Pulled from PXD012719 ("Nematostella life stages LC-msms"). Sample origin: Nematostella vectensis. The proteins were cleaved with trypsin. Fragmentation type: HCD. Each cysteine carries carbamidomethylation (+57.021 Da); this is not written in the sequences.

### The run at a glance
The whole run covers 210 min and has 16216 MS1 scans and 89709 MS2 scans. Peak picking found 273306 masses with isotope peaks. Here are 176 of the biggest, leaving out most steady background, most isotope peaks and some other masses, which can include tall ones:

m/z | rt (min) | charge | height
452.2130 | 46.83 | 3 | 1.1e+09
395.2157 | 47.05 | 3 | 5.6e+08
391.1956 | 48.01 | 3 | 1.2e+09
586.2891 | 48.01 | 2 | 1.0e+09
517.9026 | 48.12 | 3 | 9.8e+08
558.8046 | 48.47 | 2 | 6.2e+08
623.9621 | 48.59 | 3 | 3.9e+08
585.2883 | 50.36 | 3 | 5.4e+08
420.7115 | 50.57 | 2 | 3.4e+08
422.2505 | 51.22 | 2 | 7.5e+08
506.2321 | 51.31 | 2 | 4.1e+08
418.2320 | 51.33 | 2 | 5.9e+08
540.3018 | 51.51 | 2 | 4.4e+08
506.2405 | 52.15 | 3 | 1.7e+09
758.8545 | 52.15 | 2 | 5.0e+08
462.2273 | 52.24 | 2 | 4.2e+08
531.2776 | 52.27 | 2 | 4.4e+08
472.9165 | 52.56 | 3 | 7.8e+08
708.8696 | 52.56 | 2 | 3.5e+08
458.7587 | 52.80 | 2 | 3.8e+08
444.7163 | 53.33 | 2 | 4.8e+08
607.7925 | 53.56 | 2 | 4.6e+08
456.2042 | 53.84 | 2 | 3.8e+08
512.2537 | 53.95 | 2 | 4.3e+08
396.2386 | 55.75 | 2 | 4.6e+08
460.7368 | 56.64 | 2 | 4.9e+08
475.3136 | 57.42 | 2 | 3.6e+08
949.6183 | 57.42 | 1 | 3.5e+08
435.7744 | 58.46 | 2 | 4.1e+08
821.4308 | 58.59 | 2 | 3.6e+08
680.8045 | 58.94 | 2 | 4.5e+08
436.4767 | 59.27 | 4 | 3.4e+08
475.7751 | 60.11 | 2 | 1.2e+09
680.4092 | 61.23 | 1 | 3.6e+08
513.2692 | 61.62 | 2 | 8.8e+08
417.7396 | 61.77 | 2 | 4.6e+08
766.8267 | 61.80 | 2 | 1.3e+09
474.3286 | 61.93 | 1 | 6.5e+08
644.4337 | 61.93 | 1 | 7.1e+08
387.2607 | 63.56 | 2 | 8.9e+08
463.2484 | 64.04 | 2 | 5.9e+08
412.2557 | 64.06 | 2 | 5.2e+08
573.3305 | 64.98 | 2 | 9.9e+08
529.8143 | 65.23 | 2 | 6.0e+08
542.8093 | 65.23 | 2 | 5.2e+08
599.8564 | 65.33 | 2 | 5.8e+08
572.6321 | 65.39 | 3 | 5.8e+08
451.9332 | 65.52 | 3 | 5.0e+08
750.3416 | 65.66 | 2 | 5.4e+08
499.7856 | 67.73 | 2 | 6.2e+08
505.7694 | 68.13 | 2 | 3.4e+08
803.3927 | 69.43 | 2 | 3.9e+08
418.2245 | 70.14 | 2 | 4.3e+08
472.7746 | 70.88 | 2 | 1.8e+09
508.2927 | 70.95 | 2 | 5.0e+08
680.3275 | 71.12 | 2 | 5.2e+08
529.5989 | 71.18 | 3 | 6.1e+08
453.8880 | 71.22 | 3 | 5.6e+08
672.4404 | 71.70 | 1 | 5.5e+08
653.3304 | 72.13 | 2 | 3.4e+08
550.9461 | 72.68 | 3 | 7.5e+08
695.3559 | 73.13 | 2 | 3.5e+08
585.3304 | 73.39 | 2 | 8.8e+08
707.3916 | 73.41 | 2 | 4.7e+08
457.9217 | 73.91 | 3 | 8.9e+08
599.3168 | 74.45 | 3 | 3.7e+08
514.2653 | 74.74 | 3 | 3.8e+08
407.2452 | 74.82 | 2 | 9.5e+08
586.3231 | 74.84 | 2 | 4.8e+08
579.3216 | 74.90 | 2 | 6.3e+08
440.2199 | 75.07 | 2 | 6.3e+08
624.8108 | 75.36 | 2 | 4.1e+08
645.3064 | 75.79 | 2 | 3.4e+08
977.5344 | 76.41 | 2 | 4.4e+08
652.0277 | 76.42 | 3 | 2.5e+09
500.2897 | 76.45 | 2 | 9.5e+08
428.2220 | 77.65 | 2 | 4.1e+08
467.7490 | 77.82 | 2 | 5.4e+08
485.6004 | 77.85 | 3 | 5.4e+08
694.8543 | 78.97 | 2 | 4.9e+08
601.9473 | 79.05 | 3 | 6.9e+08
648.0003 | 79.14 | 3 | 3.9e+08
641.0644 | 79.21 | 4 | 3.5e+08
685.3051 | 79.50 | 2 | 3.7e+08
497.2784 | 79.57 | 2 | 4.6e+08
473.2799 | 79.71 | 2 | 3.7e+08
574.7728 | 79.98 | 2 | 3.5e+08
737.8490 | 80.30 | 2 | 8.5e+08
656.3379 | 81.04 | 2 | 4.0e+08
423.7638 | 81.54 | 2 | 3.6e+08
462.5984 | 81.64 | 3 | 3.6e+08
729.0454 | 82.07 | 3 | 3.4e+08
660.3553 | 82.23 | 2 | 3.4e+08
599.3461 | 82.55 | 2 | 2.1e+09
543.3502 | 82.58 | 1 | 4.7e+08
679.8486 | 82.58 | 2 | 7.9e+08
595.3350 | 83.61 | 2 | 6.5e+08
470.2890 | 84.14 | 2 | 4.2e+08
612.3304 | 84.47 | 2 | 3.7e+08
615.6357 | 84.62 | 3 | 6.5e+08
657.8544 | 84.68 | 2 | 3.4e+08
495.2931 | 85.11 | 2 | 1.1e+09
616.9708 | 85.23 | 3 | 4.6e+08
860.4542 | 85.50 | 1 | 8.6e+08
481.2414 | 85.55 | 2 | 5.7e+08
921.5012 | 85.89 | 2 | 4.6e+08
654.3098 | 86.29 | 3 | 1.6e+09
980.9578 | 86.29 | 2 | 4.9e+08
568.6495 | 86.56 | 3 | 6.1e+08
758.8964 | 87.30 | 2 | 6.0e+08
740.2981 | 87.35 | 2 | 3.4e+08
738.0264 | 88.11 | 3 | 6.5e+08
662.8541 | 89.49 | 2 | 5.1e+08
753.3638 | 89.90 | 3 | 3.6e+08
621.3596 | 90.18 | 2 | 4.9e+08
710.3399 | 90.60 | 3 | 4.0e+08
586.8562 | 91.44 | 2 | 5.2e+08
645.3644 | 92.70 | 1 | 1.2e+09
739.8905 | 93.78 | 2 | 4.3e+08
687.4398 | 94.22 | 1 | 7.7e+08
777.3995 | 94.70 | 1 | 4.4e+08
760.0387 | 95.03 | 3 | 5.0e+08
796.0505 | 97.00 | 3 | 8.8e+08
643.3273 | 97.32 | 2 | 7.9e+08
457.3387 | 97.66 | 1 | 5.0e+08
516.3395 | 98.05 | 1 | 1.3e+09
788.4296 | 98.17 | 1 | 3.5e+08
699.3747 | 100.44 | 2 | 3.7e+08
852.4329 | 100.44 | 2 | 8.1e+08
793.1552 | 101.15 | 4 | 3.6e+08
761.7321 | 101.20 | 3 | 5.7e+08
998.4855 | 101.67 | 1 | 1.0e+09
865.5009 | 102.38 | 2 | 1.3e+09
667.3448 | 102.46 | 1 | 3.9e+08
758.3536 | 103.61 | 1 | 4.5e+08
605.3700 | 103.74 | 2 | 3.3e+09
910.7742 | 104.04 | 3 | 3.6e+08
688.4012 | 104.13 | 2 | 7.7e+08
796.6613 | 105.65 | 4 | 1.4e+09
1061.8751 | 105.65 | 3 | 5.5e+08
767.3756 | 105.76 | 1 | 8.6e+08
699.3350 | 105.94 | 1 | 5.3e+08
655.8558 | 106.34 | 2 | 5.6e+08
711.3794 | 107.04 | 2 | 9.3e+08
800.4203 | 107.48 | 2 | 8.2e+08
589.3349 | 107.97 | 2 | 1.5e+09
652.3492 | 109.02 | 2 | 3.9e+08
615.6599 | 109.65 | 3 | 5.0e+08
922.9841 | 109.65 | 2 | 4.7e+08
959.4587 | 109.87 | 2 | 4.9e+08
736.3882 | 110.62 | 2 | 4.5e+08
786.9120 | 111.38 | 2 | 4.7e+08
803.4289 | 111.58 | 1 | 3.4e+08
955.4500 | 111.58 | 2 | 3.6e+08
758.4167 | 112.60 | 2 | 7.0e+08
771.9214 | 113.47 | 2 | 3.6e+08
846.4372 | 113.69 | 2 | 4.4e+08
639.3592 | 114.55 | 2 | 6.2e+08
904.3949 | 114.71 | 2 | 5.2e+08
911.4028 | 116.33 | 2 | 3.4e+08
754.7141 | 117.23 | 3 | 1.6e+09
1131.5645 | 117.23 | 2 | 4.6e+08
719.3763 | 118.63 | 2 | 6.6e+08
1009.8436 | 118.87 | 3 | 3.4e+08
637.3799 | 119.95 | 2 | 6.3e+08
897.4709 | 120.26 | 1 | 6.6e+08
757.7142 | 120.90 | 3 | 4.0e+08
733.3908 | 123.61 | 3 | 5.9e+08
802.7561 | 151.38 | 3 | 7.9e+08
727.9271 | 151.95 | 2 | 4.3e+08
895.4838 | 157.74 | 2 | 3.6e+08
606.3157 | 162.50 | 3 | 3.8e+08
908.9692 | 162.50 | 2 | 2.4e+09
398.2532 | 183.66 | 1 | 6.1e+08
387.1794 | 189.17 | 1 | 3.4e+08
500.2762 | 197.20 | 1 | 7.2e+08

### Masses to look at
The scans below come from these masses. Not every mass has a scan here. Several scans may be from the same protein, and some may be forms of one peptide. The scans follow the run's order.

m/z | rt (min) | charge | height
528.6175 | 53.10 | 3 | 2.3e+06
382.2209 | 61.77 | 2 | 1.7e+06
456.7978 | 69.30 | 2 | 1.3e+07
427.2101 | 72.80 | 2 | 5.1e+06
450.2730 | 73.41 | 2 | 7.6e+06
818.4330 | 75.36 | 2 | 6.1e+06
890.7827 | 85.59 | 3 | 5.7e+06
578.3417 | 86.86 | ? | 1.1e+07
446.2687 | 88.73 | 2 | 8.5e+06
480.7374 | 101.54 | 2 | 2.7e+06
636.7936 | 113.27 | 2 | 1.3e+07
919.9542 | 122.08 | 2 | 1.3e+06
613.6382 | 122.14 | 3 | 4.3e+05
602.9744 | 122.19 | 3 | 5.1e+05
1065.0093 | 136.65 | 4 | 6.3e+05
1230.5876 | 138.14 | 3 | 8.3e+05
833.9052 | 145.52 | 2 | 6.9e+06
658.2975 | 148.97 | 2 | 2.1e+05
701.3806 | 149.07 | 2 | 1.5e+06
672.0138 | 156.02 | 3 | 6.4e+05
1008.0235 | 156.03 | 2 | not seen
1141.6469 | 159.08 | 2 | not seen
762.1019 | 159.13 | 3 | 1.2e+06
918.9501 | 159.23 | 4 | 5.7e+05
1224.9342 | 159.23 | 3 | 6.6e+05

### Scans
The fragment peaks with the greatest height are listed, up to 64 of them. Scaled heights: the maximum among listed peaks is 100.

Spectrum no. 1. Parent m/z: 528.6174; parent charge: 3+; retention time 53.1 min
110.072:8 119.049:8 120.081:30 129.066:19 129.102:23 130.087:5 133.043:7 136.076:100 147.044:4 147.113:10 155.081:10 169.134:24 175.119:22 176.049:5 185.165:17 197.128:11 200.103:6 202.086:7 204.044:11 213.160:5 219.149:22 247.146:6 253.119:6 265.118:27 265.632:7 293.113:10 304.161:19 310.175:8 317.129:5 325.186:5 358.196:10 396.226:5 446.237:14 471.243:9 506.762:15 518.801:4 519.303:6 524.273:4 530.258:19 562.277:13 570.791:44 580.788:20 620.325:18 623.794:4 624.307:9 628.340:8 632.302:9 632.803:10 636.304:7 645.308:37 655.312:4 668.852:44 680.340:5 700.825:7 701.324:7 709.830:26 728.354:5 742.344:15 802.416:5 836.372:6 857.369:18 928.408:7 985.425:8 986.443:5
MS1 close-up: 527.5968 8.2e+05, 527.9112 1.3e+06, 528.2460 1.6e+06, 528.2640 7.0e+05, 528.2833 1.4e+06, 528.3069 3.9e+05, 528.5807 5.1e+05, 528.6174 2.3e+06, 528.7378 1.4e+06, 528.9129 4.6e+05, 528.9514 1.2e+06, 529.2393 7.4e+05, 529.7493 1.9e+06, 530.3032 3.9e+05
Hits:
* FVPVQAPEARPSER picked at isotope +1, 99%
Assignments: 570.791 y10^2 | 668.852 y12^2 | 120.081 imm F | 175.119 y1 | 219.149 a2 | 304.161 y2 | 620.325 y11^2 | 506.762 y9^2 | 446.237 y12^3 | 562.277 y10-17^2 | 358.196 y6^2 | 471.243 y8^2 | 247.146 b2 | 325.186 int. PVQ | 396.226 int. PVQA

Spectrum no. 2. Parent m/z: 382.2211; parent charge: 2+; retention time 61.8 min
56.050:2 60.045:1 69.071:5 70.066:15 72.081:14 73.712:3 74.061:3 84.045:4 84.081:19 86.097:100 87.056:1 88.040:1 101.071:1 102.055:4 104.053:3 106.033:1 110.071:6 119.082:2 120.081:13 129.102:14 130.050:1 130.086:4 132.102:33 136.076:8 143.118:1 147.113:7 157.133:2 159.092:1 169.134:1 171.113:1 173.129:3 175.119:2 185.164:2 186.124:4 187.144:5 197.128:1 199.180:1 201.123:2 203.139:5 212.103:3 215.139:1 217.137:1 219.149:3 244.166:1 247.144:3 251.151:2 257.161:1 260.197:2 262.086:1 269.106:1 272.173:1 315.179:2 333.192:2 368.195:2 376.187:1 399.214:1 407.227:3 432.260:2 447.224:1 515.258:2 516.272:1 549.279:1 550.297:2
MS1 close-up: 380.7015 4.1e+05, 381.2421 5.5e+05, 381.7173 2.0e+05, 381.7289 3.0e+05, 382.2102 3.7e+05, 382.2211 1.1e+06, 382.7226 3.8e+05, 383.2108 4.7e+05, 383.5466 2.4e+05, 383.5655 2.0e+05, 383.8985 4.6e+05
Hits:
* GKFVEAL, 60%
* anything else, 40%
Assignments: 86.097 imm L/I | 132.102 y1 | 84.081 imm K-17 | 72.081 imm V | 120.081 imm F | 203.139 y2 | 102.055 imm E | 186.124 b2 | 84.045 imm E-18 | 247.144 int. FV | 219.149 int. FV-28 | 333.192 b3 | 315.179 b3-18 | 432.260 b4 | 376.187 int. FVE | 447.224 int. FVEA

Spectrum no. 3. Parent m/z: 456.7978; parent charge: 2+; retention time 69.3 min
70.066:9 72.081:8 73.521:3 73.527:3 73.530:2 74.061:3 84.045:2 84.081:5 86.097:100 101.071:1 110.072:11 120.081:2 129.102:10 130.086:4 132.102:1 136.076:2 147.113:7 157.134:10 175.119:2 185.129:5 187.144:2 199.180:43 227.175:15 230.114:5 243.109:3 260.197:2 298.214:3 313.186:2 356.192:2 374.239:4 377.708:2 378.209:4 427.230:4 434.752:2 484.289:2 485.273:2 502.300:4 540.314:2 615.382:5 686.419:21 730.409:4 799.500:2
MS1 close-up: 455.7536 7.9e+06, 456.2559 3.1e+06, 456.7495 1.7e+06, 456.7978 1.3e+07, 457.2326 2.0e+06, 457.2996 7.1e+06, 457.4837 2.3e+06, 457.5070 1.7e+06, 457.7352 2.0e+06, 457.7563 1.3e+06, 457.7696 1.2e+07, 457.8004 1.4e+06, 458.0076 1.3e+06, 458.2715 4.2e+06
Hits:
* LLAIQNIK, 99%
Assignments: 86.097 imm L/I | 199.180 a2 | 686.419 y6 | 227.175 b2 | 157.134 int. LA-28 | 129.102 y1-18 | 147.113 y1 | 185.129 int. LA | 615.382 y5 | 84.081 imm K-17 | 130.086 y1-17 | 374.239 y3 | 427.230 int. AIQN | 502.300 y4 | 298.214 b3 | 243.109 int. QN | 485.273 y4-17 | 484.289 y4-18 | 799.500 y7 | 356.192 int. IQN | 260.197 y2 | 313.186 int. AIQ | 84.045 imm Q-17 | 101.071 imm Q

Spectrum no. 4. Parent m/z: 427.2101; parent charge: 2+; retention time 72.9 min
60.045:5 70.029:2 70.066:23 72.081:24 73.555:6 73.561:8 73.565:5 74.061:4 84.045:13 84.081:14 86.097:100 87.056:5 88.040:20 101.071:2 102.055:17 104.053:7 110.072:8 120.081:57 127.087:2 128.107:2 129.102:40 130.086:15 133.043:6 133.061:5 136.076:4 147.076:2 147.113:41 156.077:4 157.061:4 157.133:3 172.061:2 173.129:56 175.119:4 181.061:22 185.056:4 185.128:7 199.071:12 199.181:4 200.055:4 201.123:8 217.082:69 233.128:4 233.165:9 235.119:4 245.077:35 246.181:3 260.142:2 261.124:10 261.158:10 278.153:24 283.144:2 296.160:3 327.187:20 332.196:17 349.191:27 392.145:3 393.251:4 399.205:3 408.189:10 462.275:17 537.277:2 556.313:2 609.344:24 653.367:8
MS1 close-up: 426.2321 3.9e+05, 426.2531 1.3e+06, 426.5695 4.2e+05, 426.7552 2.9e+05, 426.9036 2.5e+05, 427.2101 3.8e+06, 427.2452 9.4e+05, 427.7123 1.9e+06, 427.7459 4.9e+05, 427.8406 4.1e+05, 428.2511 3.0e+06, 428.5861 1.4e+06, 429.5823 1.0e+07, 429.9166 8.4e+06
Hits:
* EDFIAMK, 95%
Assignments: 86.097 imm L/I | 217.082 a2 | 120.081 imm F | 147.113 y1 | 129.102 y1-18 | 245.077 b2 | 349.191 y3 | 278.153 y2 | 609.344 y5 | 88.040 imm D | 462.275 y4 | 102.055 a1 | 332.196 int. FIA | 130.086 y1-17 | 84.081 imm K-17 | 84.045 imm E-18 | 261.124 y2-17 | 261.158 int. FI | 233.165 int. FI-28 | 104.053 imm M | 185.128 int. IA | 392.145 b3 | 157.133 int. IA-28 | 260.142 y2-18

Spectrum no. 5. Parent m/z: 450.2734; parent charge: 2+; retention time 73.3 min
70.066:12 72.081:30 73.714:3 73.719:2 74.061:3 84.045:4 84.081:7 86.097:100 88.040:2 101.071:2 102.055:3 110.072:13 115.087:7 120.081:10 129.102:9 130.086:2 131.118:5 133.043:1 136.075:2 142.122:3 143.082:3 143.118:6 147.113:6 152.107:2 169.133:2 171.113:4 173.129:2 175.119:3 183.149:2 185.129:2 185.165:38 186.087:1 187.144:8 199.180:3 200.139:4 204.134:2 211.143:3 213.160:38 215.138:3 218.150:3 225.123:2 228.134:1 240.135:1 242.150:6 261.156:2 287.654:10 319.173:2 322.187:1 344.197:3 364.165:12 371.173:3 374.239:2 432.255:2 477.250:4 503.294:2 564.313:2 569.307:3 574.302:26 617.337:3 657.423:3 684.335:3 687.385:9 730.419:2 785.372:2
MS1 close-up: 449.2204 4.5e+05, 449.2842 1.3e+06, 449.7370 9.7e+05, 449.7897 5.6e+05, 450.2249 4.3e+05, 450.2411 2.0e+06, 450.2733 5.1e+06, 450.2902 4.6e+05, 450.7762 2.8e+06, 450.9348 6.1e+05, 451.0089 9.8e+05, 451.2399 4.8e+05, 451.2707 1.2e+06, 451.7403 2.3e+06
Hits:
* VLLPLCGK, 99%
Assignments: 86.097 imm L/I | 213.160 b2 | 185.165 a2 | 72.081 imm V | 574.302 y5 | 70.066 imm P | 364.165 y3 | 287.654 y5^2 | 129.102 y1-18 | 687.385 y6 | 84.081 imm K-17 | 147.113 y1 | 477.250 y4 | 371.173 int. PLC | 344.197 y6^2 | 211.143 int. LP | 183.149 int. LP-28 | 130.086 y1-17 | 204.134 y2 | 133.043 imm C(cam)

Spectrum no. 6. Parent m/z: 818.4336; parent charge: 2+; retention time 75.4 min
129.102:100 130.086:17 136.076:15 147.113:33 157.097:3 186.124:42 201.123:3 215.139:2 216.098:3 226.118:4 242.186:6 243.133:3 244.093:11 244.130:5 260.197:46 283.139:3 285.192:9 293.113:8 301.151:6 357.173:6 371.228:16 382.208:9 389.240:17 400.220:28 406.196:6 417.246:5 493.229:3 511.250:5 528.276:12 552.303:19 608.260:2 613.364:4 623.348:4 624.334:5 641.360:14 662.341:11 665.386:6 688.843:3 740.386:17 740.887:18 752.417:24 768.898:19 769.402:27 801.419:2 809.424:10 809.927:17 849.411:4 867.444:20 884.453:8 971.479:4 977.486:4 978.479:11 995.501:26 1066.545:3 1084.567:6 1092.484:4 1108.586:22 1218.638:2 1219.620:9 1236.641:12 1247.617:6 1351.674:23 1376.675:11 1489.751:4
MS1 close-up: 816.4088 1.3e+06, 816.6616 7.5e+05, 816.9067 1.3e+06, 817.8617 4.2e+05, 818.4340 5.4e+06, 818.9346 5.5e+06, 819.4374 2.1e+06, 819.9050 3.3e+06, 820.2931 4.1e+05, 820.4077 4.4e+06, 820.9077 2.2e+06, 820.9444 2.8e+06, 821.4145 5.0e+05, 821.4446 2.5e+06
Hits:
* [+43.0058]-LKNIADEKYEELK, 70%
* [+43.0058]-LKNIADEKEYELK, 20%
Assignments for the leading candidate: 129.102 a1 | 260.197 y2 | 147.113 y1 | 1351.674 y11 | 740.887 y12^2+i | 130.086 y1-17 | 809.927 precursor-17^2 | 740.386 y12^2 | 389.240 y3 | 371.228 y3-18 | 136.076 imm Y | 1376.675 b11 | 285.192 b2 | 382.208 b3-17 | 1219.620 y10-18 | 293.113 int. YE | 242.186 y2-18 | 1247.617 b10 | 1489.751 b12 | 243.133 int. EL | 157.097 b1 | 688.843 b11^2 | 215.139 int. EL-28

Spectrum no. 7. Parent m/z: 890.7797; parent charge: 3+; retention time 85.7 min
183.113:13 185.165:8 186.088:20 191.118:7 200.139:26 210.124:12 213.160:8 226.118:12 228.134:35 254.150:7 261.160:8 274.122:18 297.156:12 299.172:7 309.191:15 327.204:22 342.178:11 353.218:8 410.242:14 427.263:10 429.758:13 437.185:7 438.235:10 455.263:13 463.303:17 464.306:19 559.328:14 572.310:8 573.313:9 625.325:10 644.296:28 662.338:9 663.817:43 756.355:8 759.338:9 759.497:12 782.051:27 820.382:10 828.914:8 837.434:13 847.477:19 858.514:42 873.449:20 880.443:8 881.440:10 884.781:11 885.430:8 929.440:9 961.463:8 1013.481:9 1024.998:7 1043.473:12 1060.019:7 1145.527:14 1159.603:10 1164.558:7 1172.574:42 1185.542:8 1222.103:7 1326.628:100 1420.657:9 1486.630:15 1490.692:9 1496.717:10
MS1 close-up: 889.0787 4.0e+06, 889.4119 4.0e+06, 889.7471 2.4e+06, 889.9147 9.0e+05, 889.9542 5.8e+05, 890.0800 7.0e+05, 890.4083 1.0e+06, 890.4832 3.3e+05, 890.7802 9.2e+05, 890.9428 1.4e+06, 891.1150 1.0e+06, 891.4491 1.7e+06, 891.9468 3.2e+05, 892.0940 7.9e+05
Hits:
* QVVP[+15.9949]QASQLTQAEDGEDPKLEMLK, 40%
* QVVPQASQLTQAEDGEDPKLEM[+15.9949]LK, 20%
* anything else, 40%
Assignments for the leading candidate: 858.514 y7 | 1172.574 y21^2 | 228.134 b2 | 782.051 y21^3 | 200.139 a2 | 327.204 b3 | 309.191 b3-18 | 429.758 y7^2 | 210.124 b2-18 | 884.781 precursor-18^3 | 1159.603 y10 | 1222.103 y22^2

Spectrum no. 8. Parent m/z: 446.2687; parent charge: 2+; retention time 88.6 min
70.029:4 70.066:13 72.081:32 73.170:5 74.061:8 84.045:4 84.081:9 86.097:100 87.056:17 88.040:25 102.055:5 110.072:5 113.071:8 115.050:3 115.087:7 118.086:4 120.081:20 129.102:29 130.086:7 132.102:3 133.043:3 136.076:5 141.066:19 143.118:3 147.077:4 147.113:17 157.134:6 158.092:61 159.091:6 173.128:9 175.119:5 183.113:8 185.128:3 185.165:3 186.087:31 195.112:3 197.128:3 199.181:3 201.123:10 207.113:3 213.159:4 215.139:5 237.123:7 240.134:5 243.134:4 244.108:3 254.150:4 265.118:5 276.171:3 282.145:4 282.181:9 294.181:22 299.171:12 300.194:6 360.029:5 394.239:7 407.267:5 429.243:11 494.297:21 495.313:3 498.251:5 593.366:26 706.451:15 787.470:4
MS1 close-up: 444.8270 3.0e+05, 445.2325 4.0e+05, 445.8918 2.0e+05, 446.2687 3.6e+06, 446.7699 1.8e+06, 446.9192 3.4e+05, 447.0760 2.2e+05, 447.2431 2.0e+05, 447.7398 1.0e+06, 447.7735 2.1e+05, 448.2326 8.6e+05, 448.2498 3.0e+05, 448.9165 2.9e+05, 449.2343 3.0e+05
Hits:
* NALVSLFK, 99%
Assignments: 86.097 imm L/I | 158.092 a2 | 72.081 imm V | 186.087 b2 | 129.102 y1-18 | 593.366 y5 | 294.181 y2 | 494.297 y4 | 120.081 imm F | 87.056 a1 | 147.113 y1 | 706.451 y6 | 299.171 b3 | 201.123 int. SL | 84.081 imm K-17 | 173.128 int. SL-28 | 282.181 int. LVS-18 | 183.113 int. SL-18 | 130.086 y1-17 | 157.134 int. AL-28 | 300.194 int. LVS | 407.267 y3 | 282.145 b3-17 | 213.159 int. LV | 185.165 int. LV-28 | 276.171 y2-18 | 185.128 int. AL

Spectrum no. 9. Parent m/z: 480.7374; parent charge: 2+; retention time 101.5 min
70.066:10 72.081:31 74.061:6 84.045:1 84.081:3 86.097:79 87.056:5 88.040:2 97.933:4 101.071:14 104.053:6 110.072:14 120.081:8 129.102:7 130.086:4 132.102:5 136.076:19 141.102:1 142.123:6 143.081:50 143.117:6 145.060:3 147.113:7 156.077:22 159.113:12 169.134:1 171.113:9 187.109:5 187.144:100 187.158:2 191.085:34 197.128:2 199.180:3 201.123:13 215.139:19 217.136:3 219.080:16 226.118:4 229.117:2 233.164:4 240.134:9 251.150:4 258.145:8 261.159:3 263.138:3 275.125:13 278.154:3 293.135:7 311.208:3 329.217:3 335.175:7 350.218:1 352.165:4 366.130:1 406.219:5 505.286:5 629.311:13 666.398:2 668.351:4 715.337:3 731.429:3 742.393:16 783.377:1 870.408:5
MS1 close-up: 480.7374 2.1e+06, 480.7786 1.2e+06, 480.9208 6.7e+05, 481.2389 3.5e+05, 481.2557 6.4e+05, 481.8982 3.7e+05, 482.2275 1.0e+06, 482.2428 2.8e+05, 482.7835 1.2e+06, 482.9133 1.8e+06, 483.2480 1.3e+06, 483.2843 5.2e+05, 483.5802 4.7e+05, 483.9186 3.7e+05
Hits:
* SMLFFGMK, 75%
* anything else, 25%
Assignments: 86.097 imm L/I | 191.085 a2 | 219.080 b2 | 742.393 y6 | 629.311 y5 | 120.081 imm F | 147.113 y1 | 335.175 y3 | 129.102 y1-18 | 104.053 imm M | 352.165 int. FFG | 130.086 y1-17 | 278.154 y2 | 84.081 imm K-17

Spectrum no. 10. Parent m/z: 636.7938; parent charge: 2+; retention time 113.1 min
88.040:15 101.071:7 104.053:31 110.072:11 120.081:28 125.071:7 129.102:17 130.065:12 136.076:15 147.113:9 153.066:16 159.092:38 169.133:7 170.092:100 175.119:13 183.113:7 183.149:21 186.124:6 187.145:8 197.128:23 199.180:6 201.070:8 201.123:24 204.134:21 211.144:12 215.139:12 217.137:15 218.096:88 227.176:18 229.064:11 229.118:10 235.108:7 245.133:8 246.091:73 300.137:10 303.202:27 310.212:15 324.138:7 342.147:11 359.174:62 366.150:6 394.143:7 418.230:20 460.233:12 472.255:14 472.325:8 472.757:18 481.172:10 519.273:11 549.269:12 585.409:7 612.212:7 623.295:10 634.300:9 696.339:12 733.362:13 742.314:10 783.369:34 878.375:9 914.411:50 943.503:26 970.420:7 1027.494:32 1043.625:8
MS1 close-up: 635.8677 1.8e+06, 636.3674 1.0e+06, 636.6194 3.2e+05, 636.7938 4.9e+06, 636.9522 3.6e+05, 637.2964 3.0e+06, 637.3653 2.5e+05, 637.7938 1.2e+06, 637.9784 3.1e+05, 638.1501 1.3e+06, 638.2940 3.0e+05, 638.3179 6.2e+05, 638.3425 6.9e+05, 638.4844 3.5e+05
Hits:
* NMLMSFMDVGK, 99%
Assignments: 218.096 a2 | 246.091 b2 | 359.174 b3 | 914.411 y8 | 783.369 y7 | 1027.494 y9 | 104.053 imm M | 120.081 imm F | 303.202 y3 | 204.134 y2 | 418.230 y4 | 129.102 y1-18 | 88.040 imm D | 217.137 int. ML-28 | 696.339 y6 | 549.269 y5 | 229.064 b2-17 | 342.147 b3-17 | 481.172 int. SFMD | 147.113 y1 | 245.133 int. ML | 235.108 int. SF | 394.143 int. FMD | 366.150 int. MSF | 186.124 y2-18

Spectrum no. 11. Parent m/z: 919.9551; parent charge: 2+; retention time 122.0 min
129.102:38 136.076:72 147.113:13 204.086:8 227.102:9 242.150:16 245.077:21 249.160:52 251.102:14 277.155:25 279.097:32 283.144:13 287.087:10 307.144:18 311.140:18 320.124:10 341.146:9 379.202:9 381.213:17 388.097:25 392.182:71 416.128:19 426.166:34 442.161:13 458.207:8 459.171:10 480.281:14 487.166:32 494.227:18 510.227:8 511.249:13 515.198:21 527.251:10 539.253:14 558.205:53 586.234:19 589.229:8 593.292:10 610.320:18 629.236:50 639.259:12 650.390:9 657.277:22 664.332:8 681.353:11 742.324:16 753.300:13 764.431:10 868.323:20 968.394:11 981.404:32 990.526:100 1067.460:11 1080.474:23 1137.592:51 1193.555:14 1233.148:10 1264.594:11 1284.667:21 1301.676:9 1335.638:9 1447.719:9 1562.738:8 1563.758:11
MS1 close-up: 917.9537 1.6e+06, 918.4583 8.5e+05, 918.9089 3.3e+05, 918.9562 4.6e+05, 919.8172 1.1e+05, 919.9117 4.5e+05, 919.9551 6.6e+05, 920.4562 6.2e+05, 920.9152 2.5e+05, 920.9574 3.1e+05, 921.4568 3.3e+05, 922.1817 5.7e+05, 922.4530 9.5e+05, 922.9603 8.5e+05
Hits:
* LYDYFFPENGLVAYK, 99%
Assignments: 990.526 y9 | 136.076 imm Y | 392.182 b3 | 249.160 a2 | 1137.592 y10 | 129.102 y1-18 | 426.166 int. DYF | 277.155 b2 | 1284.667 y11 | 610.320 int. PENGLV | 381.213 y3 | 480.281 y4 | 442.161 int. YDY | 147.113 y1 | 511.249 int. PENGL | 764.431 y7 | 341.146 int. PEN | 650.390 y6 | 1447.719 y12 | 589.229 int. YDYF | 458.207 int. YFF | 1562.738 y13

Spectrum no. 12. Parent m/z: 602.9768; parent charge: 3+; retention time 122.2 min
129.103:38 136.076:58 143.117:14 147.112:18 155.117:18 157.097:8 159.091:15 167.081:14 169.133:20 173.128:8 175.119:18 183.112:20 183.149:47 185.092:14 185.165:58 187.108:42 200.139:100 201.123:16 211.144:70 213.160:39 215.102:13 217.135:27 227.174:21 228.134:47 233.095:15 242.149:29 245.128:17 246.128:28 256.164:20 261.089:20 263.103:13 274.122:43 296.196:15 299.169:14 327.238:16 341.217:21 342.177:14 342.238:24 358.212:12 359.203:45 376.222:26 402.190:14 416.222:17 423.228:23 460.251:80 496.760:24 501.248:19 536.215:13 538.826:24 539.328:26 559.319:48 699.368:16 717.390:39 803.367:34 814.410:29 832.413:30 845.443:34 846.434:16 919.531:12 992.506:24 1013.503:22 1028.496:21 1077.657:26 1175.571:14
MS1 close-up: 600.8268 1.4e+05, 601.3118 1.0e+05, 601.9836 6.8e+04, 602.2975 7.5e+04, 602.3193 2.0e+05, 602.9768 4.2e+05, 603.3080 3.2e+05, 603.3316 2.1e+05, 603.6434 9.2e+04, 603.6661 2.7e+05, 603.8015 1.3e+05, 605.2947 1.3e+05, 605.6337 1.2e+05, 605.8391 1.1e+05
Hits:
* NILCLFDVDGTVTPSR, 90%
Assignments: 200.139 a2 | 460.251 y4 | 559.319 y5 | 228.134 b2 | 359.203 y3 | 717.390 y7 | 832.413 y8 | 814.410 y8-18 | 341.217 b3 | 1028.496 y10-18 | 501.248 b4 | 175.119 y1 | 699.368 y7-18 | 1175.571 y11-18 | 342.177 y3-17 | 536.215 int. CLFD

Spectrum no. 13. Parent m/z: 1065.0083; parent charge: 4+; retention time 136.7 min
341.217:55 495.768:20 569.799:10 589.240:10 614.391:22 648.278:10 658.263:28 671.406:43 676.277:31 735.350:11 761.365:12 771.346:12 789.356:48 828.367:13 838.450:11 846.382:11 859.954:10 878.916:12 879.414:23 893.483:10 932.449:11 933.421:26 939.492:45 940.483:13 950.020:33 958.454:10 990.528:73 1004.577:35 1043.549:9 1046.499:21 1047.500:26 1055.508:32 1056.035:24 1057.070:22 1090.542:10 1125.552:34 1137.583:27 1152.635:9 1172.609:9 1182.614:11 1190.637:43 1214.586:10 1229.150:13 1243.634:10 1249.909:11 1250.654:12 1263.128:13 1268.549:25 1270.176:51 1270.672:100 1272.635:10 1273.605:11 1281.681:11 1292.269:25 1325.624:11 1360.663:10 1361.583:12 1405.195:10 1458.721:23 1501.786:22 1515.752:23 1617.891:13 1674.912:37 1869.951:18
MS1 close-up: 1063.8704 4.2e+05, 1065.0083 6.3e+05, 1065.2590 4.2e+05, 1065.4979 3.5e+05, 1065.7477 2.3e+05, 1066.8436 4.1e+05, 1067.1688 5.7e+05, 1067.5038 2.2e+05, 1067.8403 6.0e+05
Hits:
* IGLVGGSDQCKVEEQMGGEDVTKLYDYFFPENGLVAYK picked at isotope +1, 40%
* IGLVGGSDQCKVEEQ[+0.9840]MGGEDVTKLYDYFFPENGLVAYK, 10%
* IGLVGGSDQ[+0.9840]CKVEEQMGGEDVTKLYDYFFPENGLVAYK, 10%
* anything else, 40%
Assignments for the leading candidate: 990.528 y9 | 1137.583 y10 | 495.768 y9^2 | 1263.128 y22^2 | 893.483 y8 | 1090.542 y28^3

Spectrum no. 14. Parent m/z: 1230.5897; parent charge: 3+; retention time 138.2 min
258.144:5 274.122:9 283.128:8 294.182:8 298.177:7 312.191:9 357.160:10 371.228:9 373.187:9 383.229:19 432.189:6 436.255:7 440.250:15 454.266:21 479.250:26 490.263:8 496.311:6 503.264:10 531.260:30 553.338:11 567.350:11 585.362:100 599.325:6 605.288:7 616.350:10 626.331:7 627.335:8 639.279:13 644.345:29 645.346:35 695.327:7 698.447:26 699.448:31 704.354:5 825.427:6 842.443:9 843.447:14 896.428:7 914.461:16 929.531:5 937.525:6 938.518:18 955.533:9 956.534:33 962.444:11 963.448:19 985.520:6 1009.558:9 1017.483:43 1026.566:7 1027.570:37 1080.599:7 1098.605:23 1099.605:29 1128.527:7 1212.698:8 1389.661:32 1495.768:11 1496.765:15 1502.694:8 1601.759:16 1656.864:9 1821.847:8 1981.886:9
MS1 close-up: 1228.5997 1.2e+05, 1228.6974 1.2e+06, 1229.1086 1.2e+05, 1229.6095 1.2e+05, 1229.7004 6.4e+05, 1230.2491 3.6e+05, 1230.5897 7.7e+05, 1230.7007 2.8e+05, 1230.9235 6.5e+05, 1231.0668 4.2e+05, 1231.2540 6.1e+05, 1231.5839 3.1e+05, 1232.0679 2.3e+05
Hits:
* TMQGSPQVLADIVTEQAELCQPFQPTDVDSIDR picked at isotope +1, 60%
* anything else, 40%
Assignments: 1017.483 y9 | 1389.661 y12 | 490.263 y4 | 1128.527 b11 | 605.288 y5 | 695.327 y12^2 | 704.354 y6

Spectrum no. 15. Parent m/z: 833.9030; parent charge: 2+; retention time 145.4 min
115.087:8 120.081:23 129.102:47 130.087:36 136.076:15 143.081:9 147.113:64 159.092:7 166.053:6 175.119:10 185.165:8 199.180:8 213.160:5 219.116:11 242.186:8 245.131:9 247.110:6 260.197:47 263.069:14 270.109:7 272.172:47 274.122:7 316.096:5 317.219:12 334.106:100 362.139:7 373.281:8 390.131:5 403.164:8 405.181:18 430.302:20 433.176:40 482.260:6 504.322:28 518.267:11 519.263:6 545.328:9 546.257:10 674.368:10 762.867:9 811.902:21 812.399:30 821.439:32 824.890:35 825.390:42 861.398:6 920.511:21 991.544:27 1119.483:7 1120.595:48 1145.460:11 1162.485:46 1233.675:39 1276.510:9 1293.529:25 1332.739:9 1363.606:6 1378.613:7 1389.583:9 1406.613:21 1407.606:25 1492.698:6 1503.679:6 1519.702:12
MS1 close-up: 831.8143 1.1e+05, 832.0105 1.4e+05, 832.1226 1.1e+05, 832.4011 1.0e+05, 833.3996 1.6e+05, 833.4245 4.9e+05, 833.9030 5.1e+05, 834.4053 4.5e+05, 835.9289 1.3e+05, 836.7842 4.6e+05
Hits: no confident match

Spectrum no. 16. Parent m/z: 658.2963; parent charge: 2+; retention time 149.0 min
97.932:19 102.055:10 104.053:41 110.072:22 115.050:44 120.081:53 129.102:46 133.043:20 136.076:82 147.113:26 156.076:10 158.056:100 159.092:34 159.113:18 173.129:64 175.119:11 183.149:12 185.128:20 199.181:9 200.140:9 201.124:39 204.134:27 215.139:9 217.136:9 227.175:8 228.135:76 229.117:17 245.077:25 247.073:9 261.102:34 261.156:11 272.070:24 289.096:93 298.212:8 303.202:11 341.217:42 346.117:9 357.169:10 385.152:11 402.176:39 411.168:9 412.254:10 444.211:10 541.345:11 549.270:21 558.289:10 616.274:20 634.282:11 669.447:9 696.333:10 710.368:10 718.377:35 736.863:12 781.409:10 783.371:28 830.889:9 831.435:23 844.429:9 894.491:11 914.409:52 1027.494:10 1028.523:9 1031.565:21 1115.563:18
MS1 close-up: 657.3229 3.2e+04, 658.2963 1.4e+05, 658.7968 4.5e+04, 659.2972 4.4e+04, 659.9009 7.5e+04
Relative to scan 10, this peptide measures about 43.00 Da heavier. The peaks in common include scan 10's y1, y2, y3, y5, y6, y7, y8 and y9. Moved by the same mass: scan 10's b2 to 289.096, b3 to 402.176.
Hits:
* [+43.0058]-NMLMSFMDVGK, 80%
* anything else, 20%
Assignments: 158.056 b1 | 289.096 b2 | 120.081 imm F | 914.409 y8 | 129.102 y1-18 | 104.053 imm M | 402.176 b3 | 261.102 a2 | 783.371 y7 | 204.134 y2 | 147.113 y1 | 272.070 b2-17 | 549.270 y5 | 385.152 b3-17 | 303.202 y3 | 696.333 y6 | 1027.494 y9

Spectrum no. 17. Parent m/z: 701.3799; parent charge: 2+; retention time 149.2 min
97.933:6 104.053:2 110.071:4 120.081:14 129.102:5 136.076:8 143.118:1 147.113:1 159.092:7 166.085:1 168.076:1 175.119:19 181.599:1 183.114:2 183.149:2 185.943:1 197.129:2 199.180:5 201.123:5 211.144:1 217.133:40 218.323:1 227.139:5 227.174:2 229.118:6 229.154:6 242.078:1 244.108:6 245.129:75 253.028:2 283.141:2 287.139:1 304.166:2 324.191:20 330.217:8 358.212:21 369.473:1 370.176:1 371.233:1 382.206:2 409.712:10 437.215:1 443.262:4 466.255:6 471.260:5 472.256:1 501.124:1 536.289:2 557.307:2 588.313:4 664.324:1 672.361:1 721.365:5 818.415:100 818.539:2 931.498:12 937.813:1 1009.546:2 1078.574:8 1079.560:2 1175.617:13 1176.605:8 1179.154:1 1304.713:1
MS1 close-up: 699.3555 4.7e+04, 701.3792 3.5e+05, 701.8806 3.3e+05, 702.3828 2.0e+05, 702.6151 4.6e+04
Hits:
* [+42.0106]-ALPFLPGQVFDR, 99%
Assignments: 818.415 y7 | 245.129 int. PF | 217.133 int. PF-28 | 358.212 int. LPF | 324.191 b3 | 175.119 y1 | 120.081 imm F | 1175.617 y10 | 931.498 y8 | 409.712 y7^2 | 1078.574 y9 | 466.255 y8^2 | 471.260 b4 | 721.365 y6 | 227.139 b2 | 588.313 y10^2 | 443.262 a4 | 283.141 int. PGQ | 536.289 y4 | 183.149 int. LP-28 | 382.206 int. PGQV | 211.144 int. LP | 437.215 y3

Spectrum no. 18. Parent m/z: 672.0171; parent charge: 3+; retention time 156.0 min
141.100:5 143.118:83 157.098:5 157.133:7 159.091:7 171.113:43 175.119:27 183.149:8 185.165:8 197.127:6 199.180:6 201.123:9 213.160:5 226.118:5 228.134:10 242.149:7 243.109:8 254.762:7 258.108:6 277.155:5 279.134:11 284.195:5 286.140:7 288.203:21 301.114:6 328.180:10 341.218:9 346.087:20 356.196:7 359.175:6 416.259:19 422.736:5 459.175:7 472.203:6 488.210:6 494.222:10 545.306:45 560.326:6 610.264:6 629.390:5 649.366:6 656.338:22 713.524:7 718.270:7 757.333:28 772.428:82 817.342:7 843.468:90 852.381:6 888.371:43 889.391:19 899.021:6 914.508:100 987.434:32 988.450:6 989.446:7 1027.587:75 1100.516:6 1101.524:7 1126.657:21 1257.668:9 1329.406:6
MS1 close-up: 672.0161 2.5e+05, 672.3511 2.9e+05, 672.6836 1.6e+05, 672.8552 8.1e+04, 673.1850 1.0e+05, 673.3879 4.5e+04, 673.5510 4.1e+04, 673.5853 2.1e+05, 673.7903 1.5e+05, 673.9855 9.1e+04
Hits:
* AVDDDLQMVIAAVQEQLR, 99%
Assignments: 914.508 y8 | 843.468 y7 | 143.118 a2 | 772.428 y6 | 1027.587 y9 | 545.306 y4 | 171.113 b2 | 888.371 b8 | 987.434 b9 | 757.333 b7 | 175.119 y1 | 656.338 y5-17 | 288.203 y2 | 1126.657 y10 | 346.087 int. DDD | 416.259 y3 | 328.180 y5-18^2 | 228.134 int. VQ | 185.165 int. VI-28 | 459.175 int. DDDL | 1101.524 b10+i | 242.149 int. LQ | 286.140 b3 | 258.108 int. QE | 1100.516 b10 | 359.175 int. QMV | 472.203 int. DDLQ | 213.160 int. VI | 284.195 int. VIA

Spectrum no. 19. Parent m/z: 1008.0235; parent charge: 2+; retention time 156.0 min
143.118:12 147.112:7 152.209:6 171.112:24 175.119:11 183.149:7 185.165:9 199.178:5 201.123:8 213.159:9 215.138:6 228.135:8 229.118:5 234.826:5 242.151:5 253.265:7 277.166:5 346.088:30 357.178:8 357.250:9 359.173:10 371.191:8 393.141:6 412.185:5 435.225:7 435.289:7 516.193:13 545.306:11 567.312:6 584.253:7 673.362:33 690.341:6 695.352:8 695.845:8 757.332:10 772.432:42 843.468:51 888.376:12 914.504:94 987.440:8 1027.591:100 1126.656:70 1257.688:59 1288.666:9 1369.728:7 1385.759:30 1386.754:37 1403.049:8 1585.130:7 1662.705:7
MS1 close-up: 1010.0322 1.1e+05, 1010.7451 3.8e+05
Hits:
* AVDDDLQMVIAAVQEQLR picked at isotope +1, 99%
Assignments: 1027.591 y9 | 914.504 y8 | 1126.656 y10 | 1257.688 y11 | 843.468 y7 | 772.432 y6 | 1386.754 y12+i | 673.362 y5 | 346.088 int. DDD | 1385.759 y12 | 171.112 b2 | 516.193 b5 | 888.376 b8 | 143.118 a2 | 175.119 y1 | 545.306 y4 | 757.332 b7 | 359.173 int. QMV | 185.165 int. VI-28 | 213.159 int. VI | 201.123 int. DL-28 | 987.440 b9 | 228.135 int. VQ | 371.191 int. EQL | 357.178 int. DLQ | 242.151 int. LQ | 229.118 int. DL

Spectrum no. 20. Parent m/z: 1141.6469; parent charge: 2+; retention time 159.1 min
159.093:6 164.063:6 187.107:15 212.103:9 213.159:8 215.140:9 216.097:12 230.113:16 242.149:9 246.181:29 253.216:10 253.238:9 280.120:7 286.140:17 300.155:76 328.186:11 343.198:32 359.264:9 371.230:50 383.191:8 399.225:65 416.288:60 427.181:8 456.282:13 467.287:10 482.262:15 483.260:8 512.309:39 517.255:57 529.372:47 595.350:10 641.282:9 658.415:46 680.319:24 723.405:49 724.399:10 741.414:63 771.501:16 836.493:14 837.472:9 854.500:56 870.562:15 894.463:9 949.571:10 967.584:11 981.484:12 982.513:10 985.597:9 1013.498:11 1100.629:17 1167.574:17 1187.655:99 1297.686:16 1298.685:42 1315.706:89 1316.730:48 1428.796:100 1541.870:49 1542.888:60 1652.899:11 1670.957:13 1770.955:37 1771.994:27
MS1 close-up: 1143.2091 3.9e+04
Hits:
* IADVLTQLLQSDDVLELGIVK, 99%
Assignments: 1428.796 y13 | 1187.655 y11 | 1315.706 y12 | 300.155 b3 | 399.225 b4 | 741.414 b7 | 416.288 y4 | 854.500 b8 | 371.230 a4 | 1541.870 y14 | 723.405 b7-18 | 529.372 y5 | 658.415 y6 | 1298.685 y12-17 | 512.309 b5 | 343.198 int. LTQ | 246.181 y2 | 286.140 int. ADV | 1100.629 y10 | 771.501 y7 | 1297.686 b12 | 230.113 int. TQ | 870.562 y8 | 836.493 b8-18 | 456.282 int. LTQL | 216.097 int. QS | 1652.899 y15-17 | 967.584 b9 | 328.186 int. DVL | 724.399 b7-17 | 595.350 b6-18 | 949.571 b9-18 | 359.264 y3 | 212.103 int. TQ-18 | 985.597 y9 | 215.140 int. LT | 242.149 int. QL | 837.472 b8-17 | 213.159 int. VL

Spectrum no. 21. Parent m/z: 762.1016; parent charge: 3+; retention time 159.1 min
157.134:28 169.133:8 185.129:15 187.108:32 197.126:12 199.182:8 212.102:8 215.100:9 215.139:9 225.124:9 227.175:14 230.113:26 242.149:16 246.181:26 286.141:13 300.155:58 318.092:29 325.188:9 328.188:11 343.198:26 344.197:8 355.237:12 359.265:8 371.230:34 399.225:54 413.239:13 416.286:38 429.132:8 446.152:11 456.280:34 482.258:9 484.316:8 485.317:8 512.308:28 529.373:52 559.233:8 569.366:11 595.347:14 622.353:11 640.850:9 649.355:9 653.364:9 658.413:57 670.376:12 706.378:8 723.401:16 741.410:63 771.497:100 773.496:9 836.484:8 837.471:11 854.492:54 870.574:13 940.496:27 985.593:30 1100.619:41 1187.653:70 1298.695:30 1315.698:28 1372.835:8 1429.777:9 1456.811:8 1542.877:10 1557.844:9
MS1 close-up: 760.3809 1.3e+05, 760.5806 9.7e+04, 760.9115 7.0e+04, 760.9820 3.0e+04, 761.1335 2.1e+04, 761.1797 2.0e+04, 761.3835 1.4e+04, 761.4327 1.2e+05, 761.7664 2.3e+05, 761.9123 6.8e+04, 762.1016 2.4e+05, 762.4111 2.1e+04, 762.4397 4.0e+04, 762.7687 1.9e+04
Hits:
* IADVLTQLLQSDDVLELGIVK picked at isotope +2, 99%
Assignments: 771.497 y7 | 1187.653 y11 | 741.410 b7 | 300.155 b3 | 658.413 y6 | 854.492 b8 | 399.225 b4 | 529.373 y5 | 1100.619 y10 | 416.286 y4 | 456.280 int. LTQL | 371.230 a4 | 1298.695 y12-17 | 985.593 y9 | 318.092 int. SDD | 157.134 a2 | 512.308 b5 | 230.113 int. TQ | 246.181 y2 | 343.198 int. LTQ | 723.401 b7-18 | 242.149 int. QL | 185.129 b2 | 227.175 int. LL | 595.347 b6-18 | 286.141 int. ADV | 413.239 int. LELG | 197.126 int. LT-18 | 355.237 int. QLL | 837.471 b8-17 | 328.188 int. DVL | 446.152 int. QSDD | 325.188 int. LTQ-18 | 649.355 y12-18^2 | 215.139 int. LT | 836.484 b8-18 | 484.316 a5 | 212.102 int. TQ-18 | 199.182 int. LL-28 | 359.265 y3

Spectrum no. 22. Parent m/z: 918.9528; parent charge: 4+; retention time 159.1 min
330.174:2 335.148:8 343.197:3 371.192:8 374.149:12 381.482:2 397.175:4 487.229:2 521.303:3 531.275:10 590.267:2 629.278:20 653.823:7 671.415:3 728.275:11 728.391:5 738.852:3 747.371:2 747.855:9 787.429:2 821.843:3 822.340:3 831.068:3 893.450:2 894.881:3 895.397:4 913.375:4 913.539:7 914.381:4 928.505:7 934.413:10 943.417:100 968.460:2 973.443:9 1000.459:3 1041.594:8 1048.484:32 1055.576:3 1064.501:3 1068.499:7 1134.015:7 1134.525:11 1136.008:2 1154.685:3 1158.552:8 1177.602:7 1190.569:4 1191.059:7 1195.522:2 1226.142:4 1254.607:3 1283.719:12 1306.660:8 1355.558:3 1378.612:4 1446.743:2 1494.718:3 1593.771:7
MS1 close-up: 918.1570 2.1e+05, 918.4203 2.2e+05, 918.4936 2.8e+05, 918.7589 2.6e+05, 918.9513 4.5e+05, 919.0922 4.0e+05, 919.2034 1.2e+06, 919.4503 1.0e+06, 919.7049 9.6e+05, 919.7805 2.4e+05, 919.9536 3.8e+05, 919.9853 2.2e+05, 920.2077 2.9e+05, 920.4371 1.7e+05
Hits:
* AAVEPLFSLLLEYMPLPPSDSEDGKPTEDGTEPK, 90%
Assignments: 943.417 y18^2 | 1048.484 y20^2 | 629.278 y18^3 | 1283.719 b12 | 934.413 y18-18^2 | 531.275 y5 | 973.443 y9 | 1041.594 b10 | 371.192 b4 | 1158.552 y11 | 928.505 b9 | 728.391 b7 | 1154.685 b11 | 894.881 y17^2 | 343.197 a4 | 1195.522 y22^2 | 487.229 y9^2

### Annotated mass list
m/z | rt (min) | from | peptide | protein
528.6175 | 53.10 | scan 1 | FVPVQAPEARPSER picked at isotope +1 | EF-hand domain-containing family member C2 (A7SUE4)
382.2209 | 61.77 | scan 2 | GKFVEAL (uncertain) | Phosphomannomutase (A7RKH5), if the peptide is right
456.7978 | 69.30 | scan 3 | LLAIQNIK | Phosphomannomutase (A7RKH5)
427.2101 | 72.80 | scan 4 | EDFIAMK | EF-hand domain-containing family member C2 (A7SUE4)
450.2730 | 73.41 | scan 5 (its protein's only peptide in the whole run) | VLLPLCGK | thiopurine S-methyltransferase (A7RKP1) (rests on one peptide)
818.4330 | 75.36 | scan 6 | [+43.0058]-LKNIADEKYEELK (uncertain) | EF-hand domain-containing family member C2 (A7SUE4), if the peptide is right
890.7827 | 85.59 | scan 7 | QVVP[+15.9949]QASQLTQAEDGEDPKLEMLK (only a guess) | Apoptosis inhibitor 5 (A7SVC3), if the peptide is right
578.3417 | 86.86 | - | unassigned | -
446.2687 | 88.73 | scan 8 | NALVSLFK | Apoptosis inhibitor 5 (A7SVC3)
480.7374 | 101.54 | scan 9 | SMLFFGMK (uncertain) | ATP synthase subunit gamma (A7RNI6), if the peptide is right
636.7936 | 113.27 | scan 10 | NMLMSFMDVGK | ATP synthase subunit gamma (A7RNI6)
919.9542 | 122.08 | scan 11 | LYDYFFPENGLVAYK | Phosphomannomutase (A7RKH5)
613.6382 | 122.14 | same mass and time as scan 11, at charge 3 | LYDYFFPENGLVAYK | Phosphomannomutase (A7RKH5)
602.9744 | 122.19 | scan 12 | NILCLFDVDGTVTPSR | Phosphomannomutase (A7RKH5)
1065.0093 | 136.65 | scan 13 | IGLVGGSDQCKVEEQMGGEDVTKLYDYFFPENGLVAYK picked at isotope +1 (only a guess) | Phosphomannomutase (A7RKH5), if the peptide is right
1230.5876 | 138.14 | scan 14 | TMQGSPQVLADIVTEQAELCQPFQPTDVDSIDR picked at isotope +1 (uncertain) | Apoptosis inhibitor 5 (A7SVC3), if the peptide is right
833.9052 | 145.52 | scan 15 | unassigned | -
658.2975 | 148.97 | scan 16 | [+43.0058]-NMLMSFMDVGK (uncertain) | ATP synthase subunit gamma (A7RNI6), if the peptide is right
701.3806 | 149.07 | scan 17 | [+42.0106]-ALPFLPGQVFDR | EF-hand domain-containing family member C2 (A7SUE4)
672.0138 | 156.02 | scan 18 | AVDDDLQMVIAAVQEQLR | EF-hand domain-containing family member C2 (A7SUE4)
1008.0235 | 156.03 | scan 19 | AVDDDLQMVIAAVQEQLR picked at isotope +1 | EF-hand domain-containing family member C2 (A7SUE4)
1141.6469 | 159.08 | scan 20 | IADVLTQLLQSDDVLELGIVK | Apoptosis inhibitor 5 (A7SVC3)
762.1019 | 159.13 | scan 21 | IADVLTQLLQSDDVLELGIVK picked at isotope +2 | Apoptosis inhibitor 5 (A7SVC3)
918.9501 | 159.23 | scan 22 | AAVEPLFSLLLEYMPLPPSDSEDGKPTEDGTEPK | Apoptosis inhibitor 5 (A7SVC3)
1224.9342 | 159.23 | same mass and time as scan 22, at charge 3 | AAVEPLFSLLLEYMPLPPSDSEDGKPTEDGTEPK | Apoptosis inhibitor 5 (A7SVC3)

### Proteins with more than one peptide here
- Scans 1, 4, 17, 18 and 19: 4 peptides of EF-hand domain-containing family member C2 (NEMVEDRAFT_v1g193638, A7SUE4). These scans cover residues 2-13, 601-618, 623-629 and 700-713 of its 736 residues. Scan 6 may belong here too.
- Scans 3, 11 and 12: 3 peptides of Phosphomannomutase (NEMVEDRAFT_v1g159761, A7RKH5). These scans cover residues 9-24, 67-81 and 85-92 of its 250 residues. Scans 2 and 13 may belong here too.
- Scans 8, 20, 21 and 22: 3 peptides of Apoptosis inhibitor 5 (NEMVEDRAFT_v1g133978, A7SVC3). These scans cover residues 100-128 and 307-340 of its 437 residues. Scans 7 and 14 may belong here too.